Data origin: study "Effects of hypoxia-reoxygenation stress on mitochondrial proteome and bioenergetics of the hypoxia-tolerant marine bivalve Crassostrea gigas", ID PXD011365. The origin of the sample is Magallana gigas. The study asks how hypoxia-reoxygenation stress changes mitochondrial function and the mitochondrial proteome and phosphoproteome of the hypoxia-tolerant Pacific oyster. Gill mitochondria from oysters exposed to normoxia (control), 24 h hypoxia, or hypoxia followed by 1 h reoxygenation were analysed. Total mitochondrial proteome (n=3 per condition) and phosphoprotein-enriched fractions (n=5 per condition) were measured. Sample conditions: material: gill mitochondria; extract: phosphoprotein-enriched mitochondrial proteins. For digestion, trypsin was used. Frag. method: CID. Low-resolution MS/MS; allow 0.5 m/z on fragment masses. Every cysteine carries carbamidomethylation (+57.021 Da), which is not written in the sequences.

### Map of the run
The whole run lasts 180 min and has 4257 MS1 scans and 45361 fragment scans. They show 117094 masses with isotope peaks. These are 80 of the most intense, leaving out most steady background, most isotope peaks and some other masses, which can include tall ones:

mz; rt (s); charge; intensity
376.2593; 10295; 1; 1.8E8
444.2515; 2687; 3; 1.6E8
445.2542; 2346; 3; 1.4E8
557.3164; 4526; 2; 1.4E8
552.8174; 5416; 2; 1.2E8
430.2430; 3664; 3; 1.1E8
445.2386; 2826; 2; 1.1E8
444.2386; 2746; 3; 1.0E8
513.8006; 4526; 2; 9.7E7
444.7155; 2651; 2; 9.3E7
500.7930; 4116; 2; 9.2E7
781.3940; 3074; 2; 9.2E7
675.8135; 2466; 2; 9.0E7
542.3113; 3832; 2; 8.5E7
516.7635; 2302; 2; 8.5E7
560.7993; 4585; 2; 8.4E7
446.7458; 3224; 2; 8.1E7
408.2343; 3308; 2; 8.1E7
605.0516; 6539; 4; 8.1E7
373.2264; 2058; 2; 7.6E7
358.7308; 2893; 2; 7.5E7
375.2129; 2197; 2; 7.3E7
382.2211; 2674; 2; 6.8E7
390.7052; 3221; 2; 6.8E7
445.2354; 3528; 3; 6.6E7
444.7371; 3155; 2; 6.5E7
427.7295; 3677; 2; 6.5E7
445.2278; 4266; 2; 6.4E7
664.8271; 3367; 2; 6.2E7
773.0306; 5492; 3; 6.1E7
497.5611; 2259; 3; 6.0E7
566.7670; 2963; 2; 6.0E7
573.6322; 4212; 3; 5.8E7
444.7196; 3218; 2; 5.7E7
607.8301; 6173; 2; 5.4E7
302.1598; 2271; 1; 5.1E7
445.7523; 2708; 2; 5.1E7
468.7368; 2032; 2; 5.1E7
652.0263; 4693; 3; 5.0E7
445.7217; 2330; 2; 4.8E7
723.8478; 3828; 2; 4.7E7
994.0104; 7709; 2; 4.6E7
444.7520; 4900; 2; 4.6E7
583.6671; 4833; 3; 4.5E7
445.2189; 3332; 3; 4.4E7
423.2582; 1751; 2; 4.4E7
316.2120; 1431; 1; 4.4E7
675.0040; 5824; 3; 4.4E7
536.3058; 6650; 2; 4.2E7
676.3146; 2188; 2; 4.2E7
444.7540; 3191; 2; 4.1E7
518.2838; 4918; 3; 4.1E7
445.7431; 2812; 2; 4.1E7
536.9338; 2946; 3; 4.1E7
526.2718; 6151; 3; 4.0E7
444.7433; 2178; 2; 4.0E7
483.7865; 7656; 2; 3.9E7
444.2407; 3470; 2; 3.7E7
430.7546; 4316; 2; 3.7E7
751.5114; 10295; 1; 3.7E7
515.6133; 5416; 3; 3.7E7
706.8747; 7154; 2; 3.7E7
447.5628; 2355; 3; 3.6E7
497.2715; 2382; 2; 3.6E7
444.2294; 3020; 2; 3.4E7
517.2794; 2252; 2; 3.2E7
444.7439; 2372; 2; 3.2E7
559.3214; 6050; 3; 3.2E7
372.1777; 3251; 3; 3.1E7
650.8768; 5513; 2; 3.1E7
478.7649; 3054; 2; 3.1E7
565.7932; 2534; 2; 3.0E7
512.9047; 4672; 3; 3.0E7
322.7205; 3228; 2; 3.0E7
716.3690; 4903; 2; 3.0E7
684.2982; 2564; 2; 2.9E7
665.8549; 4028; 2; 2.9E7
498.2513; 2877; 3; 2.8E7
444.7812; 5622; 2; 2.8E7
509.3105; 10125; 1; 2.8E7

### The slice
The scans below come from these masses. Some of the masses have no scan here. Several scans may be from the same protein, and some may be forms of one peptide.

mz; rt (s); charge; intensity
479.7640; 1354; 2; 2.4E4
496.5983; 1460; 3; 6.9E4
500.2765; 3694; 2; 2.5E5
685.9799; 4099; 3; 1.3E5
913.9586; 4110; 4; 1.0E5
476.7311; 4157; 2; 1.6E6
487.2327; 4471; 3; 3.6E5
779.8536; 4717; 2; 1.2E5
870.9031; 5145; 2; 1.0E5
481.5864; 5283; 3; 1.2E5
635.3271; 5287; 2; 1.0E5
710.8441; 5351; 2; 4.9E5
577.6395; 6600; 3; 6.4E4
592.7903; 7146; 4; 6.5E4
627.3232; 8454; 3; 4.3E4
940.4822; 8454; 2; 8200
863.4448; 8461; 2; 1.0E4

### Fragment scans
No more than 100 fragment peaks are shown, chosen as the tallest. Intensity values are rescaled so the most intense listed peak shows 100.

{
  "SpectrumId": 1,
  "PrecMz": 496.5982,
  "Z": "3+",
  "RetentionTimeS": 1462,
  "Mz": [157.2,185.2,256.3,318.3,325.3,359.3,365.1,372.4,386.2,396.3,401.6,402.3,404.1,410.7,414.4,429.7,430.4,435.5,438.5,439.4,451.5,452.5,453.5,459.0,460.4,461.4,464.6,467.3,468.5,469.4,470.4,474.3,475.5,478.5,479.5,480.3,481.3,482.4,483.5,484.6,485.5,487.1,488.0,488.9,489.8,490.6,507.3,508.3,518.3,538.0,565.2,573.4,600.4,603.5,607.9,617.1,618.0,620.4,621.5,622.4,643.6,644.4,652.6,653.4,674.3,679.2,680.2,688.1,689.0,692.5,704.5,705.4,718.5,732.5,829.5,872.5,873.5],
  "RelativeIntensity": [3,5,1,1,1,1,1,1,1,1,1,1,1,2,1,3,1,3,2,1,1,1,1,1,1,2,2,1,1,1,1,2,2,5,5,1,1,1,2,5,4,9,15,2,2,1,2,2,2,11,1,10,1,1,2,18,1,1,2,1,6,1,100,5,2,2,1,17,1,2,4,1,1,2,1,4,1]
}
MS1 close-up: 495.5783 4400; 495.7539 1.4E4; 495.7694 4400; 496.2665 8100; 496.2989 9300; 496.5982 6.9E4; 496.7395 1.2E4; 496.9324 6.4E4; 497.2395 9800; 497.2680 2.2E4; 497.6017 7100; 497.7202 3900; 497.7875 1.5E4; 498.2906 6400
Annotated peaks:
487.1	y4
538.0	y9++
573.4	y10++
617.1	y11++
652.6	y12++
435.5	y12+++
688.1	y13++
185.2	b2
Peptide matches:
  LAASASEDKQQLAR, 99%
Protein: Transmembrane and coiled-coil domains protein 1 (A0A8W8N8B8, Magallana gigas)

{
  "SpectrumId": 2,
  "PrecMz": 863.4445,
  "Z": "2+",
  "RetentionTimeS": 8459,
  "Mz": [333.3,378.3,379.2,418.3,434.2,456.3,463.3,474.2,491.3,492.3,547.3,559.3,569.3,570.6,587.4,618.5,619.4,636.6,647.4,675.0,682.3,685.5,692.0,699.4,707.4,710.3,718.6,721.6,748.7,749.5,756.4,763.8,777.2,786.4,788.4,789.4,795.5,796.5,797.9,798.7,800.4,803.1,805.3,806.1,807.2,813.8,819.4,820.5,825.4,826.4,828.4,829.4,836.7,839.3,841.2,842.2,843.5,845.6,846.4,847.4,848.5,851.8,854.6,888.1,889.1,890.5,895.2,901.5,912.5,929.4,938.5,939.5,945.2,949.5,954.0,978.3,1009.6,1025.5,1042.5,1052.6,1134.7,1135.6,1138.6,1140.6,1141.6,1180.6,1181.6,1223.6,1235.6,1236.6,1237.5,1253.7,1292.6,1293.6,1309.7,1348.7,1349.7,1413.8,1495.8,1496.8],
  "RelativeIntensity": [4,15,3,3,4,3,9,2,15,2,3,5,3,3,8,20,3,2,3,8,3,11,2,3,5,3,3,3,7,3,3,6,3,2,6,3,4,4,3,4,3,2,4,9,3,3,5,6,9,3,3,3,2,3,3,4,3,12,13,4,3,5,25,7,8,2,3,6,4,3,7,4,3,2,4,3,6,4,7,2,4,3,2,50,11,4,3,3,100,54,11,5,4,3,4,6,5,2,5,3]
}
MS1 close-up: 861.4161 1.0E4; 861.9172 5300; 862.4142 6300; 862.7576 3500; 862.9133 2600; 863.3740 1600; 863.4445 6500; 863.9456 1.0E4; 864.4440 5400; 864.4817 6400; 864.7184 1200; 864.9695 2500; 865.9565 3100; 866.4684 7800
Annotated peaks:
434.2	y4
547.3	y5
825.4	y7
938.5	y8
1009.6	y9
1138.6	y10
1235.6	y11
618.5	y11++
1348.7	y12
1495.8	y13
378.3	b3
491.3	b4
788.4	b7
901.5	b8
1292.6	b11
1349.7	b12
699.4	b6-H2O
463.3	a4
854.6	p-H2O++
379.2	b3 13C
492.3	b4 13C
789.4	b7 13C
826.4	y7 13C
939.5	y8 13C
1236.6	y11 13C
1293.6	b11 13C
1496.8	y13 13C
Peptide matches:
  MVFLPEAIDYIGETK, 99%
Protein: Bis(5'-adenosyl)-triphosphatase (A0A8W8LRK2, Magallana gigas)

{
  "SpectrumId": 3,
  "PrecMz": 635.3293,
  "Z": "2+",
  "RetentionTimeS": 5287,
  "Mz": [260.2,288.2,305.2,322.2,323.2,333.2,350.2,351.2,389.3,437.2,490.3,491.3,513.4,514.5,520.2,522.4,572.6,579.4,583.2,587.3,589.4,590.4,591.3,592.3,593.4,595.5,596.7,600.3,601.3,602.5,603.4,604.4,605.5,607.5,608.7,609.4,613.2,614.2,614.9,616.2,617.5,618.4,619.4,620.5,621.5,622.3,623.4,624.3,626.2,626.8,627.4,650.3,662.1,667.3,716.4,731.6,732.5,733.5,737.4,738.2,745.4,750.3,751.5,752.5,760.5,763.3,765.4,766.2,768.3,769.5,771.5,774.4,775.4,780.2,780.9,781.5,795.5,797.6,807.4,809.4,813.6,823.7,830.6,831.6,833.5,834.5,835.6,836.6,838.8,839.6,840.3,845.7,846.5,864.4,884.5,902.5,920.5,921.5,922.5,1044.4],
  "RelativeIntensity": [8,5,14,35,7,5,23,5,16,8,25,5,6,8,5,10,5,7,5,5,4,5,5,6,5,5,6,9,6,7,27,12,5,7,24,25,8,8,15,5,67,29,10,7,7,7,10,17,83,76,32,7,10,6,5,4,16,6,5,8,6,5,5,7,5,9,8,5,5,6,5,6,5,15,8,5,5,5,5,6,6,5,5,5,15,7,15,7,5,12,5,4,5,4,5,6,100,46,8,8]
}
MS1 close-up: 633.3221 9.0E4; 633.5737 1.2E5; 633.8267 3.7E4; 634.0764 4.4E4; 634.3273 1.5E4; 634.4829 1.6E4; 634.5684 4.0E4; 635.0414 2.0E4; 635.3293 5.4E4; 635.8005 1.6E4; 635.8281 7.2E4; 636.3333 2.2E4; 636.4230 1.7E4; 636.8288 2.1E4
Annotated peaks:
288.2	y2
389.3	y3
490.3	y4
603.4	y5
732.5	y6
833.5	y7
920.5	y8
350.2	b2
437.2	b3
667.3	b5
902.5	y8-H2O
520.2	b4-H2O
322.2	a2
626.2	p-H2O++
351.2	b2 13C
491.3	y4 13C
604.4	y5 13C
733.5	y6 13C
834.5	y7 13C
921.5	y8 13C
Peptide matches:
  WYSTELTTLR, 99%
Protein: Transmembrane and coiled-coil domains protein 1 (A0A8W8N8B8, Magallana gigas)

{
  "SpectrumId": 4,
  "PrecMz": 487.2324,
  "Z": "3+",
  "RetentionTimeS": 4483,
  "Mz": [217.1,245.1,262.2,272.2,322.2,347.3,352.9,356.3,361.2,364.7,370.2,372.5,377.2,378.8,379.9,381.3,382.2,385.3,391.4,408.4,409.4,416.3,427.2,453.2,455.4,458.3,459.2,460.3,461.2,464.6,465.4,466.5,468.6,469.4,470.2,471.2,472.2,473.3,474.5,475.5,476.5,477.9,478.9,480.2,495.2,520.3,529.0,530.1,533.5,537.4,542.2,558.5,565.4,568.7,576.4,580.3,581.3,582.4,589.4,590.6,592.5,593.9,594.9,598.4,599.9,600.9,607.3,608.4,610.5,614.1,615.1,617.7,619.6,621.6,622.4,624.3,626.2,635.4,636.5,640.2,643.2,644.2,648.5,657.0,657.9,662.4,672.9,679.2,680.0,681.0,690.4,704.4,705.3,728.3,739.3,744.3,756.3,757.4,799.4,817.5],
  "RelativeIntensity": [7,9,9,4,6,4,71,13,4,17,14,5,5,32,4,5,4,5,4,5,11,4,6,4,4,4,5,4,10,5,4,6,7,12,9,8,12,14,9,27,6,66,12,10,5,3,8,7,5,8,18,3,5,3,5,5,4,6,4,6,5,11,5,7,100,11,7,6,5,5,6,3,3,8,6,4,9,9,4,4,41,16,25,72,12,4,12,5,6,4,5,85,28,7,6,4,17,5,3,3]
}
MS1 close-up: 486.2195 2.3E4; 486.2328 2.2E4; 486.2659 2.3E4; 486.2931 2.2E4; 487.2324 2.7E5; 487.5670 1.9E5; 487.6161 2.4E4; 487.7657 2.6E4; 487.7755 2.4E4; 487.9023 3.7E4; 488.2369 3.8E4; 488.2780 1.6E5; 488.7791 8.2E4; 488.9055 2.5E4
Annotated peaks:
607.3	y5
704.4	y6
352.9	y6++
817.5	y7
409.4	y7++
477.9	y8++
542.2	y9++
599.9	y10++
657.0	y11++
262.2	b2
377.2	b3
643.2	b5
756.3	b6
378.8	b6++
461.2	y4-NH3
245.1	b2-NH3
626.2	b5-NH3
644.2	b5 13C
705.3	y6 13C
757.4	b6 13C
Peptide matches:
  FNDEHIPESPFK, 99%
Protein: Filamin-C (CGI_10003521, K1PW06, Magallana gigas)

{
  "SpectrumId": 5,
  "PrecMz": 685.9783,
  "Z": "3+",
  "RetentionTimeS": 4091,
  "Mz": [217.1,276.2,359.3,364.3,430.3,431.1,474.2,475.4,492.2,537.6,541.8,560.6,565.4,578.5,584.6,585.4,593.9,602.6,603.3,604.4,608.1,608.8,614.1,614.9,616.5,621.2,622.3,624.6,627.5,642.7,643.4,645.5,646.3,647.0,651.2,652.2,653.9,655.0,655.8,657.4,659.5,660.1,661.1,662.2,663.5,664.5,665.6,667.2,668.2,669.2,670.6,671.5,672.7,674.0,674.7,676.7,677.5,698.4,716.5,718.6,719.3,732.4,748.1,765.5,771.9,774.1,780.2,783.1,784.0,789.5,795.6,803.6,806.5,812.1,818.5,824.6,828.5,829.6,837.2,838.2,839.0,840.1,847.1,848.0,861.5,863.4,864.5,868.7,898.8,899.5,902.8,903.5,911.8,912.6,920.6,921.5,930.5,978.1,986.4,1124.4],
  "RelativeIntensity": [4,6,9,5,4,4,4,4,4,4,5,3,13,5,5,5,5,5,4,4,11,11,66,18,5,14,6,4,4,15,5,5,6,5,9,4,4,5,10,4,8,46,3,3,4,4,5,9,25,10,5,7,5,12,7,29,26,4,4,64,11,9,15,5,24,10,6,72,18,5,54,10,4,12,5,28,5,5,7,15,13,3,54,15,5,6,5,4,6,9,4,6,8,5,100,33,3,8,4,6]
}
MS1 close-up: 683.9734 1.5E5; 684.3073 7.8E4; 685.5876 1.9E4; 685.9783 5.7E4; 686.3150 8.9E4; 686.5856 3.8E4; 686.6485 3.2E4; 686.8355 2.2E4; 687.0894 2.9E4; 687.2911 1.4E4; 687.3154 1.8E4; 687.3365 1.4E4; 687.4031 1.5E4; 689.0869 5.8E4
Annotated peaks:
698.4	y6
861.5	y7
359.3	y9+++
718.6	y13++
783.1	y14++
847.1	y15++
920.6	y16++
614.1	y16+++
978.1	y17++
217.1	b2
364.3	b3
492.2	b4
621.2	b5
474.2	b4-H2O
660.1	b6-H2O
622.3	b5 13C
661.1	b6-H2O 13C
Peptide matches:
  TDFQEGSSETLYNSVHNK, 99%
Protein: Persulfide dioxygenase ETHE1, mitochondrial (CGI_10027775, K1PVX0, Magallana gigas)

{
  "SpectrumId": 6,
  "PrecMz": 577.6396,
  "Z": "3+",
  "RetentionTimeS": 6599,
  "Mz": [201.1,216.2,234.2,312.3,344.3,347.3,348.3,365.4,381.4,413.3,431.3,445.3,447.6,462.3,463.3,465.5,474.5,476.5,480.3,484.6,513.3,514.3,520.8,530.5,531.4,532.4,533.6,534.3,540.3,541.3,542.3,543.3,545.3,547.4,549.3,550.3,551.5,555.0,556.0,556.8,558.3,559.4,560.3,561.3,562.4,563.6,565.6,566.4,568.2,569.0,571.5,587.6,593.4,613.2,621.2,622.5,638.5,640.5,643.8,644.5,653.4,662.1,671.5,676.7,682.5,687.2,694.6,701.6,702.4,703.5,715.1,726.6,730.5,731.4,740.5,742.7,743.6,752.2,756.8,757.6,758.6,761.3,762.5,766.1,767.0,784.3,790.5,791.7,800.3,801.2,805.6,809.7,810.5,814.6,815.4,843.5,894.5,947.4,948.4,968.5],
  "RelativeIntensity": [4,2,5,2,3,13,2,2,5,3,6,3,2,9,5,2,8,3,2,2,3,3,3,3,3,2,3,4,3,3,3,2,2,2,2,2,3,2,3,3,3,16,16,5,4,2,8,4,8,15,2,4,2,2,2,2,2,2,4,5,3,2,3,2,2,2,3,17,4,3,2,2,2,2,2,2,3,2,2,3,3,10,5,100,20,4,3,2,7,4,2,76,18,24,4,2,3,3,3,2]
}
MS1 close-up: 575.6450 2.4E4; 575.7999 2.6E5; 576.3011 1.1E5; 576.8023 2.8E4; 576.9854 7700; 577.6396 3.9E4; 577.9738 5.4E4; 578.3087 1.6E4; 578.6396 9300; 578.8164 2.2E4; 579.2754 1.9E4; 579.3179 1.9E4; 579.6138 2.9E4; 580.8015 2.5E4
Annotated peaks:
761.3	y6
947.4	y7
701.6	y11++
766.1	y12++
809.7	y13++
201.1	b2
445.3	b4
558.3	b5
671.5	b6
462.3	y11-H2O+++ or y11-NH3+++
762.5	y6 13C
Peptide matches:
  LSEDIIIWPEEMKK, 99%
Protein: Caspase family p20 domain-containing protein (CGI_10014404, K1PYX4, Magallana gigas)

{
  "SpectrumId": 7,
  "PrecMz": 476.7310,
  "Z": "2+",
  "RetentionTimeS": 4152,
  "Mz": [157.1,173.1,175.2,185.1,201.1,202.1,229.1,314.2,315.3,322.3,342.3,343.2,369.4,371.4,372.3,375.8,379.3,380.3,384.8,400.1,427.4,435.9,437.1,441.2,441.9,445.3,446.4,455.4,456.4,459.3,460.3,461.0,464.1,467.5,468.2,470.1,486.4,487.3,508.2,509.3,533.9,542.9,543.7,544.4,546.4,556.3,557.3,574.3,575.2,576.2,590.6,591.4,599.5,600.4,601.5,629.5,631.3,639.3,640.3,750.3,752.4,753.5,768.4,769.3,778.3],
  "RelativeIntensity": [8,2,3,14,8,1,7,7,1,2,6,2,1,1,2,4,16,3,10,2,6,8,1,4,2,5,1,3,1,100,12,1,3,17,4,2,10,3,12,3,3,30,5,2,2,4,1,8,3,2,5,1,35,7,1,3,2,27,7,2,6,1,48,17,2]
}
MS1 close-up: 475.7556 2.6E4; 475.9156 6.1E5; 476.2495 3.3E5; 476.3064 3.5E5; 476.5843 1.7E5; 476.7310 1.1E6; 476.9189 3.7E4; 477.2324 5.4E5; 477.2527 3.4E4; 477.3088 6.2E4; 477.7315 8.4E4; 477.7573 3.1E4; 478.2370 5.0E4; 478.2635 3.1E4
Annotated peaks:
175.2	y1
322.3	y2
379.3	y3
508.2	y4
639.3	y5
768.4	y6
384.8	y6++
441.2	y7++
185.1	b2
314.2	b3
445.3	b4
574.3	b5
631.3	b6
556.3	b5-H2O
157.1	a2 or y1-H2O
467.5	p-H2O++
380.3	y3 13C
446.4	b4 13C
509.3	y4 13C
557.3	b5-H2O 13C
575.2	b5 13C
640.3	y5 13C
769.3	y6 13C
Peptide matches:
  ALEMEGFR, 99%
Protein: cysteine desulfurase (CGI_10010415, K1QKG9, Magallana gigas)

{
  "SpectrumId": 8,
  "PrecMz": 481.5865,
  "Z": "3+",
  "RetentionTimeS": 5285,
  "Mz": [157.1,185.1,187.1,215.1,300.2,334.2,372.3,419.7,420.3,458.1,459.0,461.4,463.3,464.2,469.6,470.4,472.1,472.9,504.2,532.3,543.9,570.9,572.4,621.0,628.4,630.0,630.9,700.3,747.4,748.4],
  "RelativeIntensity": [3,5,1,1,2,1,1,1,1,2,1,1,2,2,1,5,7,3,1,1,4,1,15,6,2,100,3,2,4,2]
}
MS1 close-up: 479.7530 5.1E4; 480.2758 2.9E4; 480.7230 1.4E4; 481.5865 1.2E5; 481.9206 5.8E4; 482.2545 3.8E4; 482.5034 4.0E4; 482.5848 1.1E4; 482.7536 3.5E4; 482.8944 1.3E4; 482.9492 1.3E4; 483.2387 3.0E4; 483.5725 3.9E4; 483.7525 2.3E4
Annotated peaks:
630.0	y6
630.9	y6 13C
Peptide matches:
  DAGAGGLSLAIEGPSK, 30%
Protein: Filamin-C (CGI_10003521, K1PW06, Magallana gigas), if the peptide is right

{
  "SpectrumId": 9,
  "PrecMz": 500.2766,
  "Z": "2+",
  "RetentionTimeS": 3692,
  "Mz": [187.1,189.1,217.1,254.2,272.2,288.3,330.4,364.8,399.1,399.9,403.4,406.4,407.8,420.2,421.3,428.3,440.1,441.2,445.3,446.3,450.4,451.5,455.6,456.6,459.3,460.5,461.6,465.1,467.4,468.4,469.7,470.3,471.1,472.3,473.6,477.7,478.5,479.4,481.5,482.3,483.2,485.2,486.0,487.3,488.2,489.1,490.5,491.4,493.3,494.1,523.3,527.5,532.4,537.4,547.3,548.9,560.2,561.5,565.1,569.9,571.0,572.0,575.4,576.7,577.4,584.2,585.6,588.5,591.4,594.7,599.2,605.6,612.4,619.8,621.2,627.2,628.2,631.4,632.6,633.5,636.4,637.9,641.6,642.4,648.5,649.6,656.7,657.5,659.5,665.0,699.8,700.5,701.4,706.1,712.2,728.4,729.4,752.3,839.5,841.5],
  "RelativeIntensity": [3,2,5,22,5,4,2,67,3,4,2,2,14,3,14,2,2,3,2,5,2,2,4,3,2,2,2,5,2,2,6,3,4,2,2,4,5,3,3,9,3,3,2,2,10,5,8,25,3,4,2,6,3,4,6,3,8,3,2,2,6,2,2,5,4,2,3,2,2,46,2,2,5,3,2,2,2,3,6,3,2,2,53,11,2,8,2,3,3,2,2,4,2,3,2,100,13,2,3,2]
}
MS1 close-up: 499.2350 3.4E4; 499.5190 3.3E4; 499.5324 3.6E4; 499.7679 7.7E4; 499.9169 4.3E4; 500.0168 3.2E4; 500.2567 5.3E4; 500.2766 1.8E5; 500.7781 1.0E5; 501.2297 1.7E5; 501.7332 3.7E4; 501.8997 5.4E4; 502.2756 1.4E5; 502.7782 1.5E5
Annotated peaks:
288.3	y2
532.4	y4
631.4	y5
728.4	y6
364.8	y6++
841.5	y7
421.3	y7++
272.2	b3
468.4	b5
254.2	b3-H2O
491.4	p-H2O++
729.4	y6 13C
Peptide matches:
  GTIPVEDLR, 98%
Protein: Troponin C (CGI_10020344, K1QFK6, Magallana gigas)

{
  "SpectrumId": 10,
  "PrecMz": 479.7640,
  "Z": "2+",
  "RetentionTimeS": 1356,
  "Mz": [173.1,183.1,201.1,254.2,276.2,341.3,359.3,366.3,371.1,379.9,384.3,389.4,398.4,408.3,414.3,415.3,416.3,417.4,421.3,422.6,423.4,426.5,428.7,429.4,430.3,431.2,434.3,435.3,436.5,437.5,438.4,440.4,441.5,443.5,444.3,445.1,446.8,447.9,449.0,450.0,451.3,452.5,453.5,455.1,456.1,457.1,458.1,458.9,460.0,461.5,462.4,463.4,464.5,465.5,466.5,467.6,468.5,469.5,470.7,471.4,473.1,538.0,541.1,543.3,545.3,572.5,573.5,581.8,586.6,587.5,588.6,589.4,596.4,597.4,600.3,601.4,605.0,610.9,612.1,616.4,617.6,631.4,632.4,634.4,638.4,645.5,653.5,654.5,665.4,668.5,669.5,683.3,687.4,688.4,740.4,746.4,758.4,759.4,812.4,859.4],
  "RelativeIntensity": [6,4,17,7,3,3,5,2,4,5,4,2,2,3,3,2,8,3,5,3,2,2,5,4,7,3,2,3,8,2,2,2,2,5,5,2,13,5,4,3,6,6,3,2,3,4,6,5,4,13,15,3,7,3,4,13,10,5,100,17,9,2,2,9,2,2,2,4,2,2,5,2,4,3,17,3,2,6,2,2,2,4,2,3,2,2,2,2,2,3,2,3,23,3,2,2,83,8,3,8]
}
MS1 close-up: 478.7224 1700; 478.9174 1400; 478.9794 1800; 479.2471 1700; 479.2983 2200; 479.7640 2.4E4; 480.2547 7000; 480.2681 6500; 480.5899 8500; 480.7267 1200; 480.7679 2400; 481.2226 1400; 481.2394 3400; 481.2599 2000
Annotated peaks:
276.2	y2
543.3	y5
600.3	y6
687.4	y7
758.4	y8
859.4	y9
201.1	b2
416.3	b5
683.3	b8
812.4	b9
740.4	y8-H2O
183.1	b2-H2O
254.2	b3-H2O
665.4	b8-H2O
173.1	a2
470.7	p-H2O++
417.4	b5 13C
601.4	y6 13C
688.4	y7 13C
759.4	y8 13C
Peptide matches:
  VTASGPGLEK, 99%
Protein: Filamin-C (CGI_10003521, K1PW06, Magallana gigas)

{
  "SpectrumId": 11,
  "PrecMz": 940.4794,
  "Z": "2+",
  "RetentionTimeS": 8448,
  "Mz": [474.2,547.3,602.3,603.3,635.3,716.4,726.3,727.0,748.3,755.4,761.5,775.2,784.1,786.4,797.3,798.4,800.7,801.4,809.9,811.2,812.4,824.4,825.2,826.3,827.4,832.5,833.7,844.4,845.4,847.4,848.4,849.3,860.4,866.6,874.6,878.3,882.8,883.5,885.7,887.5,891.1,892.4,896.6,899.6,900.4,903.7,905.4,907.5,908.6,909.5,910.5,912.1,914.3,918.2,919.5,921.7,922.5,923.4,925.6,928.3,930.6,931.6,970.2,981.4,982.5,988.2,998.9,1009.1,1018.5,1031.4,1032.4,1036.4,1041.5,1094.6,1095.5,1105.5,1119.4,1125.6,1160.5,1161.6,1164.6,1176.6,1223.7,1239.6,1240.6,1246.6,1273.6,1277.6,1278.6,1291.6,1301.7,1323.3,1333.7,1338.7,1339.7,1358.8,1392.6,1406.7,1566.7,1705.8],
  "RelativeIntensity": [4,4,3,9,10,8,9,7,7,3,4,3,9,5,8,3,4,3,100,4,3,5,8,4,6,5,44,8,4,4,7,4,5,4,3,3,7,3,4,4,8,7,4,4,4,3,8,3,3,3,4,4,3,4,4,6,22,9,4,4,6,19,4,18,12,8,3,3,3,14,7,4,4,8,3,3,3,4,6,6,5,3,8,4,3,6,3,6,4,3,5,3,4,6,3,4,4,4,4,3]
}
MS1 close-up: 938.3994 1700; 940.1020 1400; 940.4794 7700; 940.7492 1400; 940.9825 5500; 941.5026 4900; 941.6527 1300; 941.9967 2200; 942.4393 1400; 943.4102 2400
Annotated peaks:
474.2	y3
603.3	y4
716.4	y5
844.4	y6
981.4	y7
1094.6	y8
1223.7	y9
1338.7	y10
726.3	y11++
1566.7	y12
784.1	y12++
833.7	y13++
786.4	b7
899.6	b8
1036.4	b9
1164.6	b10
1277.6	b11
1406.7	b12
1705.8	b14
1018.5	b9-H2O
931.6	p-H2O++
845.4	y6 13C
982.5	y7 13C
1095.5	y8 13C
1278.6	b11 13C
1339.7	y10 13C
Peptide matches:
  DVVDLDEIHQIELWR, 99%
Protein: Allene oxide synthase-lipoxygenase protein (CGI_10011553, K1PVF1, Magallana gigas)

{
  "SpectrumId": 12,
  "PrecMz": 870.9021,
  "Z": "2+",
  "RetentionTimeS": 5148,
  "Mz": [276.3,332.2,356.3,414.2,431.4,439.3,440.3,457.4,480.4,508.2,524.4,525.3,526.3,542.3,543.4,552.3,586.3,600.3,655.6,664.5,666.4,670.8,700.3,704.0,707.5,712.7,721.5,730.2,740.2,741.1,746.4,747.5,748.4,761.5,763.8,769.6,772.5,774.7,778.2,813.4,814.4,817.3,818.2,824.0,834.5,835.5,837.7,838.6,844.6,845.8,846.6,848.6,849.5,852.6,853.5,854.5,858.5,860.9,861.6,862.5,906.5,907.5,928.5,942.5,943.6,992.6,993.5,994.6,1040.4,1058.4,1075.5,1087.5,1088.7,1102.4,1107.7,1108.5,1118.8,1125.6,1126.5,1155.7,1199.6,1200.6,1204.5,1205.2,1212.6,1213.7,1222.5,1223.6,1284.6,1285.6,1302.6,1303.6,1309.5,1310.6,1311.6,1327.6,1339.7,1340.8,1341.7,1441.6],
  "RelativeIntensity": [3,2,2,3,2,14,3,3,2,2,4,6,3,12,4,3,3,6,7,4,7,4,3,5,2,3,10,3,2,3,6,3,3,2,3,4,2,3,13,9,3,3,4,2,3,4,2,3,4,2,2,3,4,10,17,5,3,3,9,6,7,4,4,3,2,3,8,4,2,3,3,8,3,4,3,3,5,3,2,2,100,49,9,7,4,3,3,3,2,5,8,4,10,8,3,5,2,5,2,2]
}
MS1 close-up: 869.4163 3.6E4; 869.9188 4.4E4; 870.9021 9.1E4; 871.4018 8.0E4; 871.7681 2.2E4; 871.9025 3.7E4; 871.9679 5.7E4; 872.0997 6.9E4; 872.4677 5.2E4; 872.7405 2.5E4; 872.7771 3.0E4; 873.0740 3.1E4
Annotated peaks:
276.3	y2
439.3	y3
552.3	y4
666.4	y5
813.4	y6
942.5	y7
1199.6	y9
1327.6	y10
1441.6	y11
721.5	y11++
778.2	y12++
414.2	b4
542.3	b5
928.5	b8
1075.5	b9
1302.6	b11
1309.5	y10-H2O
525.3	b5-NH3
1058.4	b9-NH3
1284.6	b11-H2O
1285.6	b11-NH3
861.6	p-H2O++
440.3	y3 13C
543.4	b5 13C
814.4	y6 13C
1200.6	y9 13C
1303.6	b11 13C
Peptide matches:
  GEINQPCEFNIYTR, 99%
Protein: Filamin-C (CGI_10003521, K1PW06, Magallana gigas)

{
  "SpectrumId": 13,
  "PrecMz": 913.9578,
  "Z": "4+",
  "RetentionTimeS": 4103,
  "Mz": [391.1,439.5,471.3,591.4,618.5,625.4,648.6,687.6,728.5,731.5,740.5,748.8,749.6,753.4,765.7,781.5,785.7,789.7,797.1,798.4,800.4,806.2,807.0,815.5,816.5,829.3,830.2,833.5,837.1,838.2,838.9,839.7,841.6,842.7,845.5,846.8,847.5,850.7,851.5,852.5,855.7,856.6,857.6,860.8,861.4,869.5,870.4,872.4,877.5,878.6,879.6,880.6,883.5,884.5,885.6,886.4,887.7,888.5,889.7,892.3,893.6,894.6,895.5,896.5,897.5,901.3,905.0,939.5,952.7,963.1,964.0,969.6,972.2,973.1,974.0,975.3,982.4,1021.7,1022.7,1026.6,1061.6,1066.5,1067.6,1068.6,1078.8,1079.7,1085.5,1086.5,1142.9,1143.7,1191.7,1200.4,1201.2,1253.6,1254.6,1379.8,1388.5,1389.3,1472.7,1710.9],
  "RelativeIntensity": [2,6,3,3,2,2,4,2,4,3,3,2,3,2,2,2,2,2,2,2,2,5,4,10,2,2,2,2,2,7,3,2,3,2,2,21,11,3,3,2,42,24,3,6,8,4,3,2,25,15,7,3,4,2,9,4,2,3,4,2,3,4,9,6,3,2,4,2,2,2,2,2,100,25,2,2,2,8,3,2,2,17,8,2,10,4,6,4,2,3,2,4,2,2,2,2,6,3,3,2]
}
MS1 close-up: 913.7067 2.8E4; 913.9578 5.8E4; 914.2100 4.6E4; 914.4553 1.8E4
Annotated peaks:
471.3	y4
877.5	y8
815.5	y16++
972.2	y19++
1021.7	y20++
1078.8	y21++
728.5	b7
1085.5	b10
855.7	b16++
1388.5	b27++
1061.6	y10-H2O
878.6	y8 13C
1086.5	b10 13C
Peptide matches:
  GTIKDNVNENPANENVPSEPGPTVVSDPPPDVKPK picked at isotope +1, 35%
  GTIKDNVNENPANEN(deam)VPSEPGPTVVSDPPPDVKPK, 30%
  GTIKDNVNENPAN(deam)ENVPSEPGPTVVSDPPPDVKPK, 20%
The extra dalton could be deamidation or an isotope peak.
Protein: Uncharacterized protein (A0A8W8HVD1, Magallana gigas)

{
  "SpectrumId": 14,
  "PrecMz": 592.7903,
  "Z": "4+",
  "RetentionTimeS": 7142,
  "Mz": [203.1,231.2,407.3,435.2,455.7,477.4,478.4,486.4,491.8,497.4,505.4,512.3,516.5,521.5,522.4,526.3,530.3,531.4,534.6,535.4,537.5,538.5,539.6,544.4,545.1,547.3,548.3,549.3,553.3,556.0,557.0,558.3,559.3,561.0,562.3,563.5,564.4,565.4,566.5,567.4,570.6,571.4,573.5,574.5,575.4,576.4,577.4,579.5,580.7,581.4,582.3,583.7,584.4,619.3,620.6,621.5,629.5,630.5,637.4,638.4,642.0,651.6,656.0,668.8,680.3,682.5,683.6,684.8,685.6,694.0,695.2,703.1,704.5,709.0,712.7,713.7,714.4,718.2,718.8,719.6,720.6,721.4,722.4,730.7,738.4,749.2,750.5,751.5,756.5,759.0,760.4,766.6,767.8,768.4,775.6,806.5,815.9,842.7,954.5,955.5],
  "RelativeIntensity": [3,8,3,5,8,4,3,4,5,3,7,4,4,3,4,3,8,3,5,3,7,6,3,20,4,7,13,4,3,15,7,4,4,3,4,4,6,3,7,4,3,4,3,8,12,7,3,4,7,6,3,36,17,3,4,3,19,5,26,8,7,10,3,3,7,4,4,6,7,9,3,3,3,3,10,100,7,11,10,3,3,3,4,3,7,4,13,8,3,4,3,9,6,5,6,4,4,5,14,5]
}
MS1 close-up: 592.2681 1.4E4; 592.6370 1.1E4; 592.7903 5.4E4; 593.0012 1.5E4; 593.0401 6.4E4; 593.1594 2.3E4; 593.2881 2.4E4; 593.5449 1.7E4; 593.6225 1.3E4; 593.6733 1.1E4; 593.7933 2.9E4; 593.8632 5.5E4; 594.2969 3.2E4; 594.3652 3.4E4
Annotated peaks:
756.5	y8
556.0	y12++
629.5	y13++
694.0	y14++
544.4	y16+++
954.5	a9
Peptide matches:
  DMHIPGSPFEFTVGPITGGGSHK, 99%
Protein: Filamin-C (CGI_10003521, K1PW06, Magallana gigas)

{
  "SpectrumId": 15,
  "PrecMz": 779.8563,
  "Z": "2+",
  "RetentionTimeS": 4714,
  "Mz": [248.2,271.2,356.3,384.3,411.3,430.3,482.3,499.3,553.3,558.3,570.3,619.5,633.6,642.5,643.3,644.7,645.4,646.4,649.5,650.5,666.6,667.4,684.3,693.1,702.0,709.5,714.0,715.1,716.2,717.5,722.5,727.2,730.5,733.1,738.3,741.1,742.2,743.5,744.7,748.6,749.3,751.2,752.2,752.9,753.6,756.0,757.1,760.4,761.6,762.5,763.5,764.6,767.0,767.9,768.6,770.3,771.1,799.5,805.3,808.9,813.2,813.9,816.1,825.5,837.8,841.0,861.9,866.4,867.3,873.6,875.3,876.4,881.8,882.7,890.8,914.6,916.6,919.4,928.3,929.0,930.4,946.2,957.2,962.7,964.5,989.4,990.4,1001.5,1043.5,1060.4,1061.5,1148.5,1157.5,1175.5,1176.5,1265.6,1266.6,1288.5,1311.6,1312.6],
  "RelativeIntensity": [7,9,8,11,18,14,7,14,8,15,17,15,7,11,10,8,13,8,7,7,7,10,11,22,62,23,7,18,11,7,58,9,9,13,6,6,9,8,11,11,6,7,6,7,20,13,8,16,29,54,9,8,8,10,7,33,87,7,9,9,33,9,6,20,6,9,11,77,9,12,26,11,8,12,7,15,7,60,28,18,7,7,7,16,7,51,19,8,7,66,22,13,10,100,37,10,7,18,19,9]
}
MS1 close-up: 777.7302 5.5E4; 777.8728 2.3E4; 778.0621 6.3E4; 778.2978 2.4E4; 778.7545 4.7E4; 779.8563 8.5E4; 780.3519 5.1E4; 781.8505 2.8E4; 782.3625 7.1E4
Annotated peaks:
248.2	y2
411.3	y3
558.3	y4
645.4	y5
760.4	y6
875.3	y7
989.4	y8
1060.4	y9
1175.5	y10
1288.5	y11
644.7	y11++
702.0	y12++
271.2	b3
384.3	b4
499.3	b5
570.3	b6
684.3	b7
799.5	b8
1001.5	b10
1148.5	b11
1311.6	b12
482.3	b5-NH3
553.3	b6-NH3
667.4	b7-NH3
356.3	a4
771.1	p-H2O++
876.4	y7 13C
990.4	y8 13C
1061.5	y9 13C
1176.5	y10 13C
1312.6	b12 13C
Peptide matches:
  GVNLDANDDSFYTK, 99%
Protein: G protein-coupled receptor kinase (A0A8W8IP76, Magallana gigas)

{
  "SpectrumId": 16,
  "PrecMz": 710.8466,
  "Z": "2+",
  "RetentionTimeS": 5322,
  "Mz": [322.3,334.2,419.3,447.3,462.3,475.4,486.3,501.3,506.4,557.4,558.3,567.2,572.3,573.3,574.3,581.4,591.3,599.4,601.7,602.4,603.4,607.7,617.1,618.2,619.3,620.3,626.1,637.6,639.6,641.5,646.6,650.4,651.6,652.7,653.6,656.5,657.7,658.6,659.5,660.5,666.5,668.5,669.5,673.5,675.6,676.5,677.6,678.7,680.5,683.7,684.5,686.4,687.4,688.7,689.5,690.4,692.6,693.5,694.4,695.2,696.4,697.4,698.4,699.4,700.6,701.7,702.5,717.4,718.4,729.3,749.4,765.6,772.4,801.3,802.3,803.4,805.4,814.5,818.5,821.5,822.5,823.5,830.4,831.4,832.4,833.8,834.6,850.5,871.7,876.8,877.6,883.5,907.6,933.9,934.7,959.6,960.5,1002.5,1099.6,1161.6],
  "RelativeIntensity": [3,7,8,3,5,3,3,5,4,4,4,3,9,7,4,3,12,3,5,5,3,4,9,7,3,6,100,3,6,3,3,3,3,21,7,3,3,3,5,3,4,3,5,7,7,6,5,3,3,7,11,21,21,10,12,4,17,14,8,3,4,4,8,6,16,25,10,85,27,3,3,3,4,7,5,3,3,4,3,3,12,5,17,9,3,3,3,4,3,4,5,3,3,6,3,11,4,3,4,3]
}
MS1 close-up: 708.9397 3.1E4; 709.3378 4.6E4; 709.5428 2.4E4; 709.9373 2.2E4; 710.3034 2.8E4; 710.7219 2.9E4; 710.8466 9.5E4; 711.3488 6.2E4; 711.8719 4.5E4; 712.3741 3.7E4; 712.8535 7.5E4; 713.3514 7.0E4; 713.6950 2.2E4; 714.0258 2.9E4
Annotated peaks:
419.3	y3
506.4	y4
620.3	y5
717.4	y6
830.4	y7
959.6	y8
334.2	b3
462.3	b4
591.3	b5
1002.5	b9
1099.6	b10
686.4	b6-H2O
701.7	p-H2O++
718.4	y6 13C
831.4	y7 13C
960.5	y8 13C
Peptide matches:
  FADQEIPNSPFR, 99%
Protein: Filamin-C (CGI_10003521, K1PW06, Magallana gigas)

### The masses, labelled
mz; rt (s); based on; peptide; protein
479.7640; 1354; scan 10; VTASGPGLEK; Filamin-C (K1PW06)
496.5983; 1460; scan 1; LAASASEDKQQLAR; Transmembrane and coiled-coil domains protein 1 (A0A8W8N8B8)
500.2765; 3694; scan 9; GTIPVEDLR; Troponin C (K1QFK6)
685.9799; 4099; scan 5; TDFQEGSSETLYNSVHNK; Persulfide dioxygenase ETHE1, mitochondrial (K1PVX0)
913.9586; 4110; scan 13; GTIKDNVNENPANENVPSEPGPTVVSDPPPDVKPK picked at isotope +1 (uncertain); Uncharacterized protein (A0A8W8HVD1)
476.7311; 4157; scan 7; ALEMEGFR; cysteine desulfurase (K1QKG9)
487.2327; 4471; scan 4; FNDEHIPESPFK; Filamin-C (K1PW06)
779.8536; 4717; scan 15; GVNLDANDDSFYTK; G protein-coupled receptor kinase (A0A8W8IP76)
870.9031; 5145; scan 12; GEINQPCEFNIYTR; Filamin-C (K1PW06)
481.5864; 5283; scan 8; DAGAGGLSLAIEGPSK (only a guess); Filamin-C (K1PW06), if the peptide is right
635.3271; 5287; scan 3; WYSTELTTLR; Transmembrane and coiled-coil domains protein 1 (A0A8W8N8B8)
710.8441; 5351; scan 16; FADQEIPNSPFR; Filamin-C (K1PW06)
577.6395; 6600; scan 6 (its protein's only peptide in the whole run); LSEDIIIWPEEMKK; Caspase family p20 domain-containing protein (K1PYX4) (rests on one peptide)
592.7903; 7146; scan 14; DMHIPGSPFEFTVGPITGGGSHK; Filamin-C (K1PW06)
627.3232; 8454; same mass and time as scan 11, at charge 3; DVVDLDEIHQIELWR; Allene oxide synthase-lipoxygenase protein (K1PVF1)
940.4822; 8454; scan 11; DVVDLDEIHQIELWR; Allene oxide synthase-lipoxygenase protein (K1PVF1)
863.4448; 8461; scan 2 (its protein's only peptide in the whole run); MVFLPEAIDYIGETK; Bis(5'-adenosyl)-triphosphatase (A0A8W8LRK2) (rests on one peptide)

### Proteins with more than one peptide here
- Scans 1 and 3: 2 peptides of Transmembrane and coiled-coil domains protein 1 (A0A8W8N8B8, Magallana gigas). These scans cover residues 150-163 and 375-384 of its 548 residues.
- Scans 4, 10, 12, 14 and 16: 5 peptides of Filamin-C (CGI_10003521, K1PW06, Magallana gigas). These scans cover residues 435-444, 1789-1800, 2591-2613, 2624-2637 and 2684-2695 of its 3016 residues. Scan 8 may belong here too.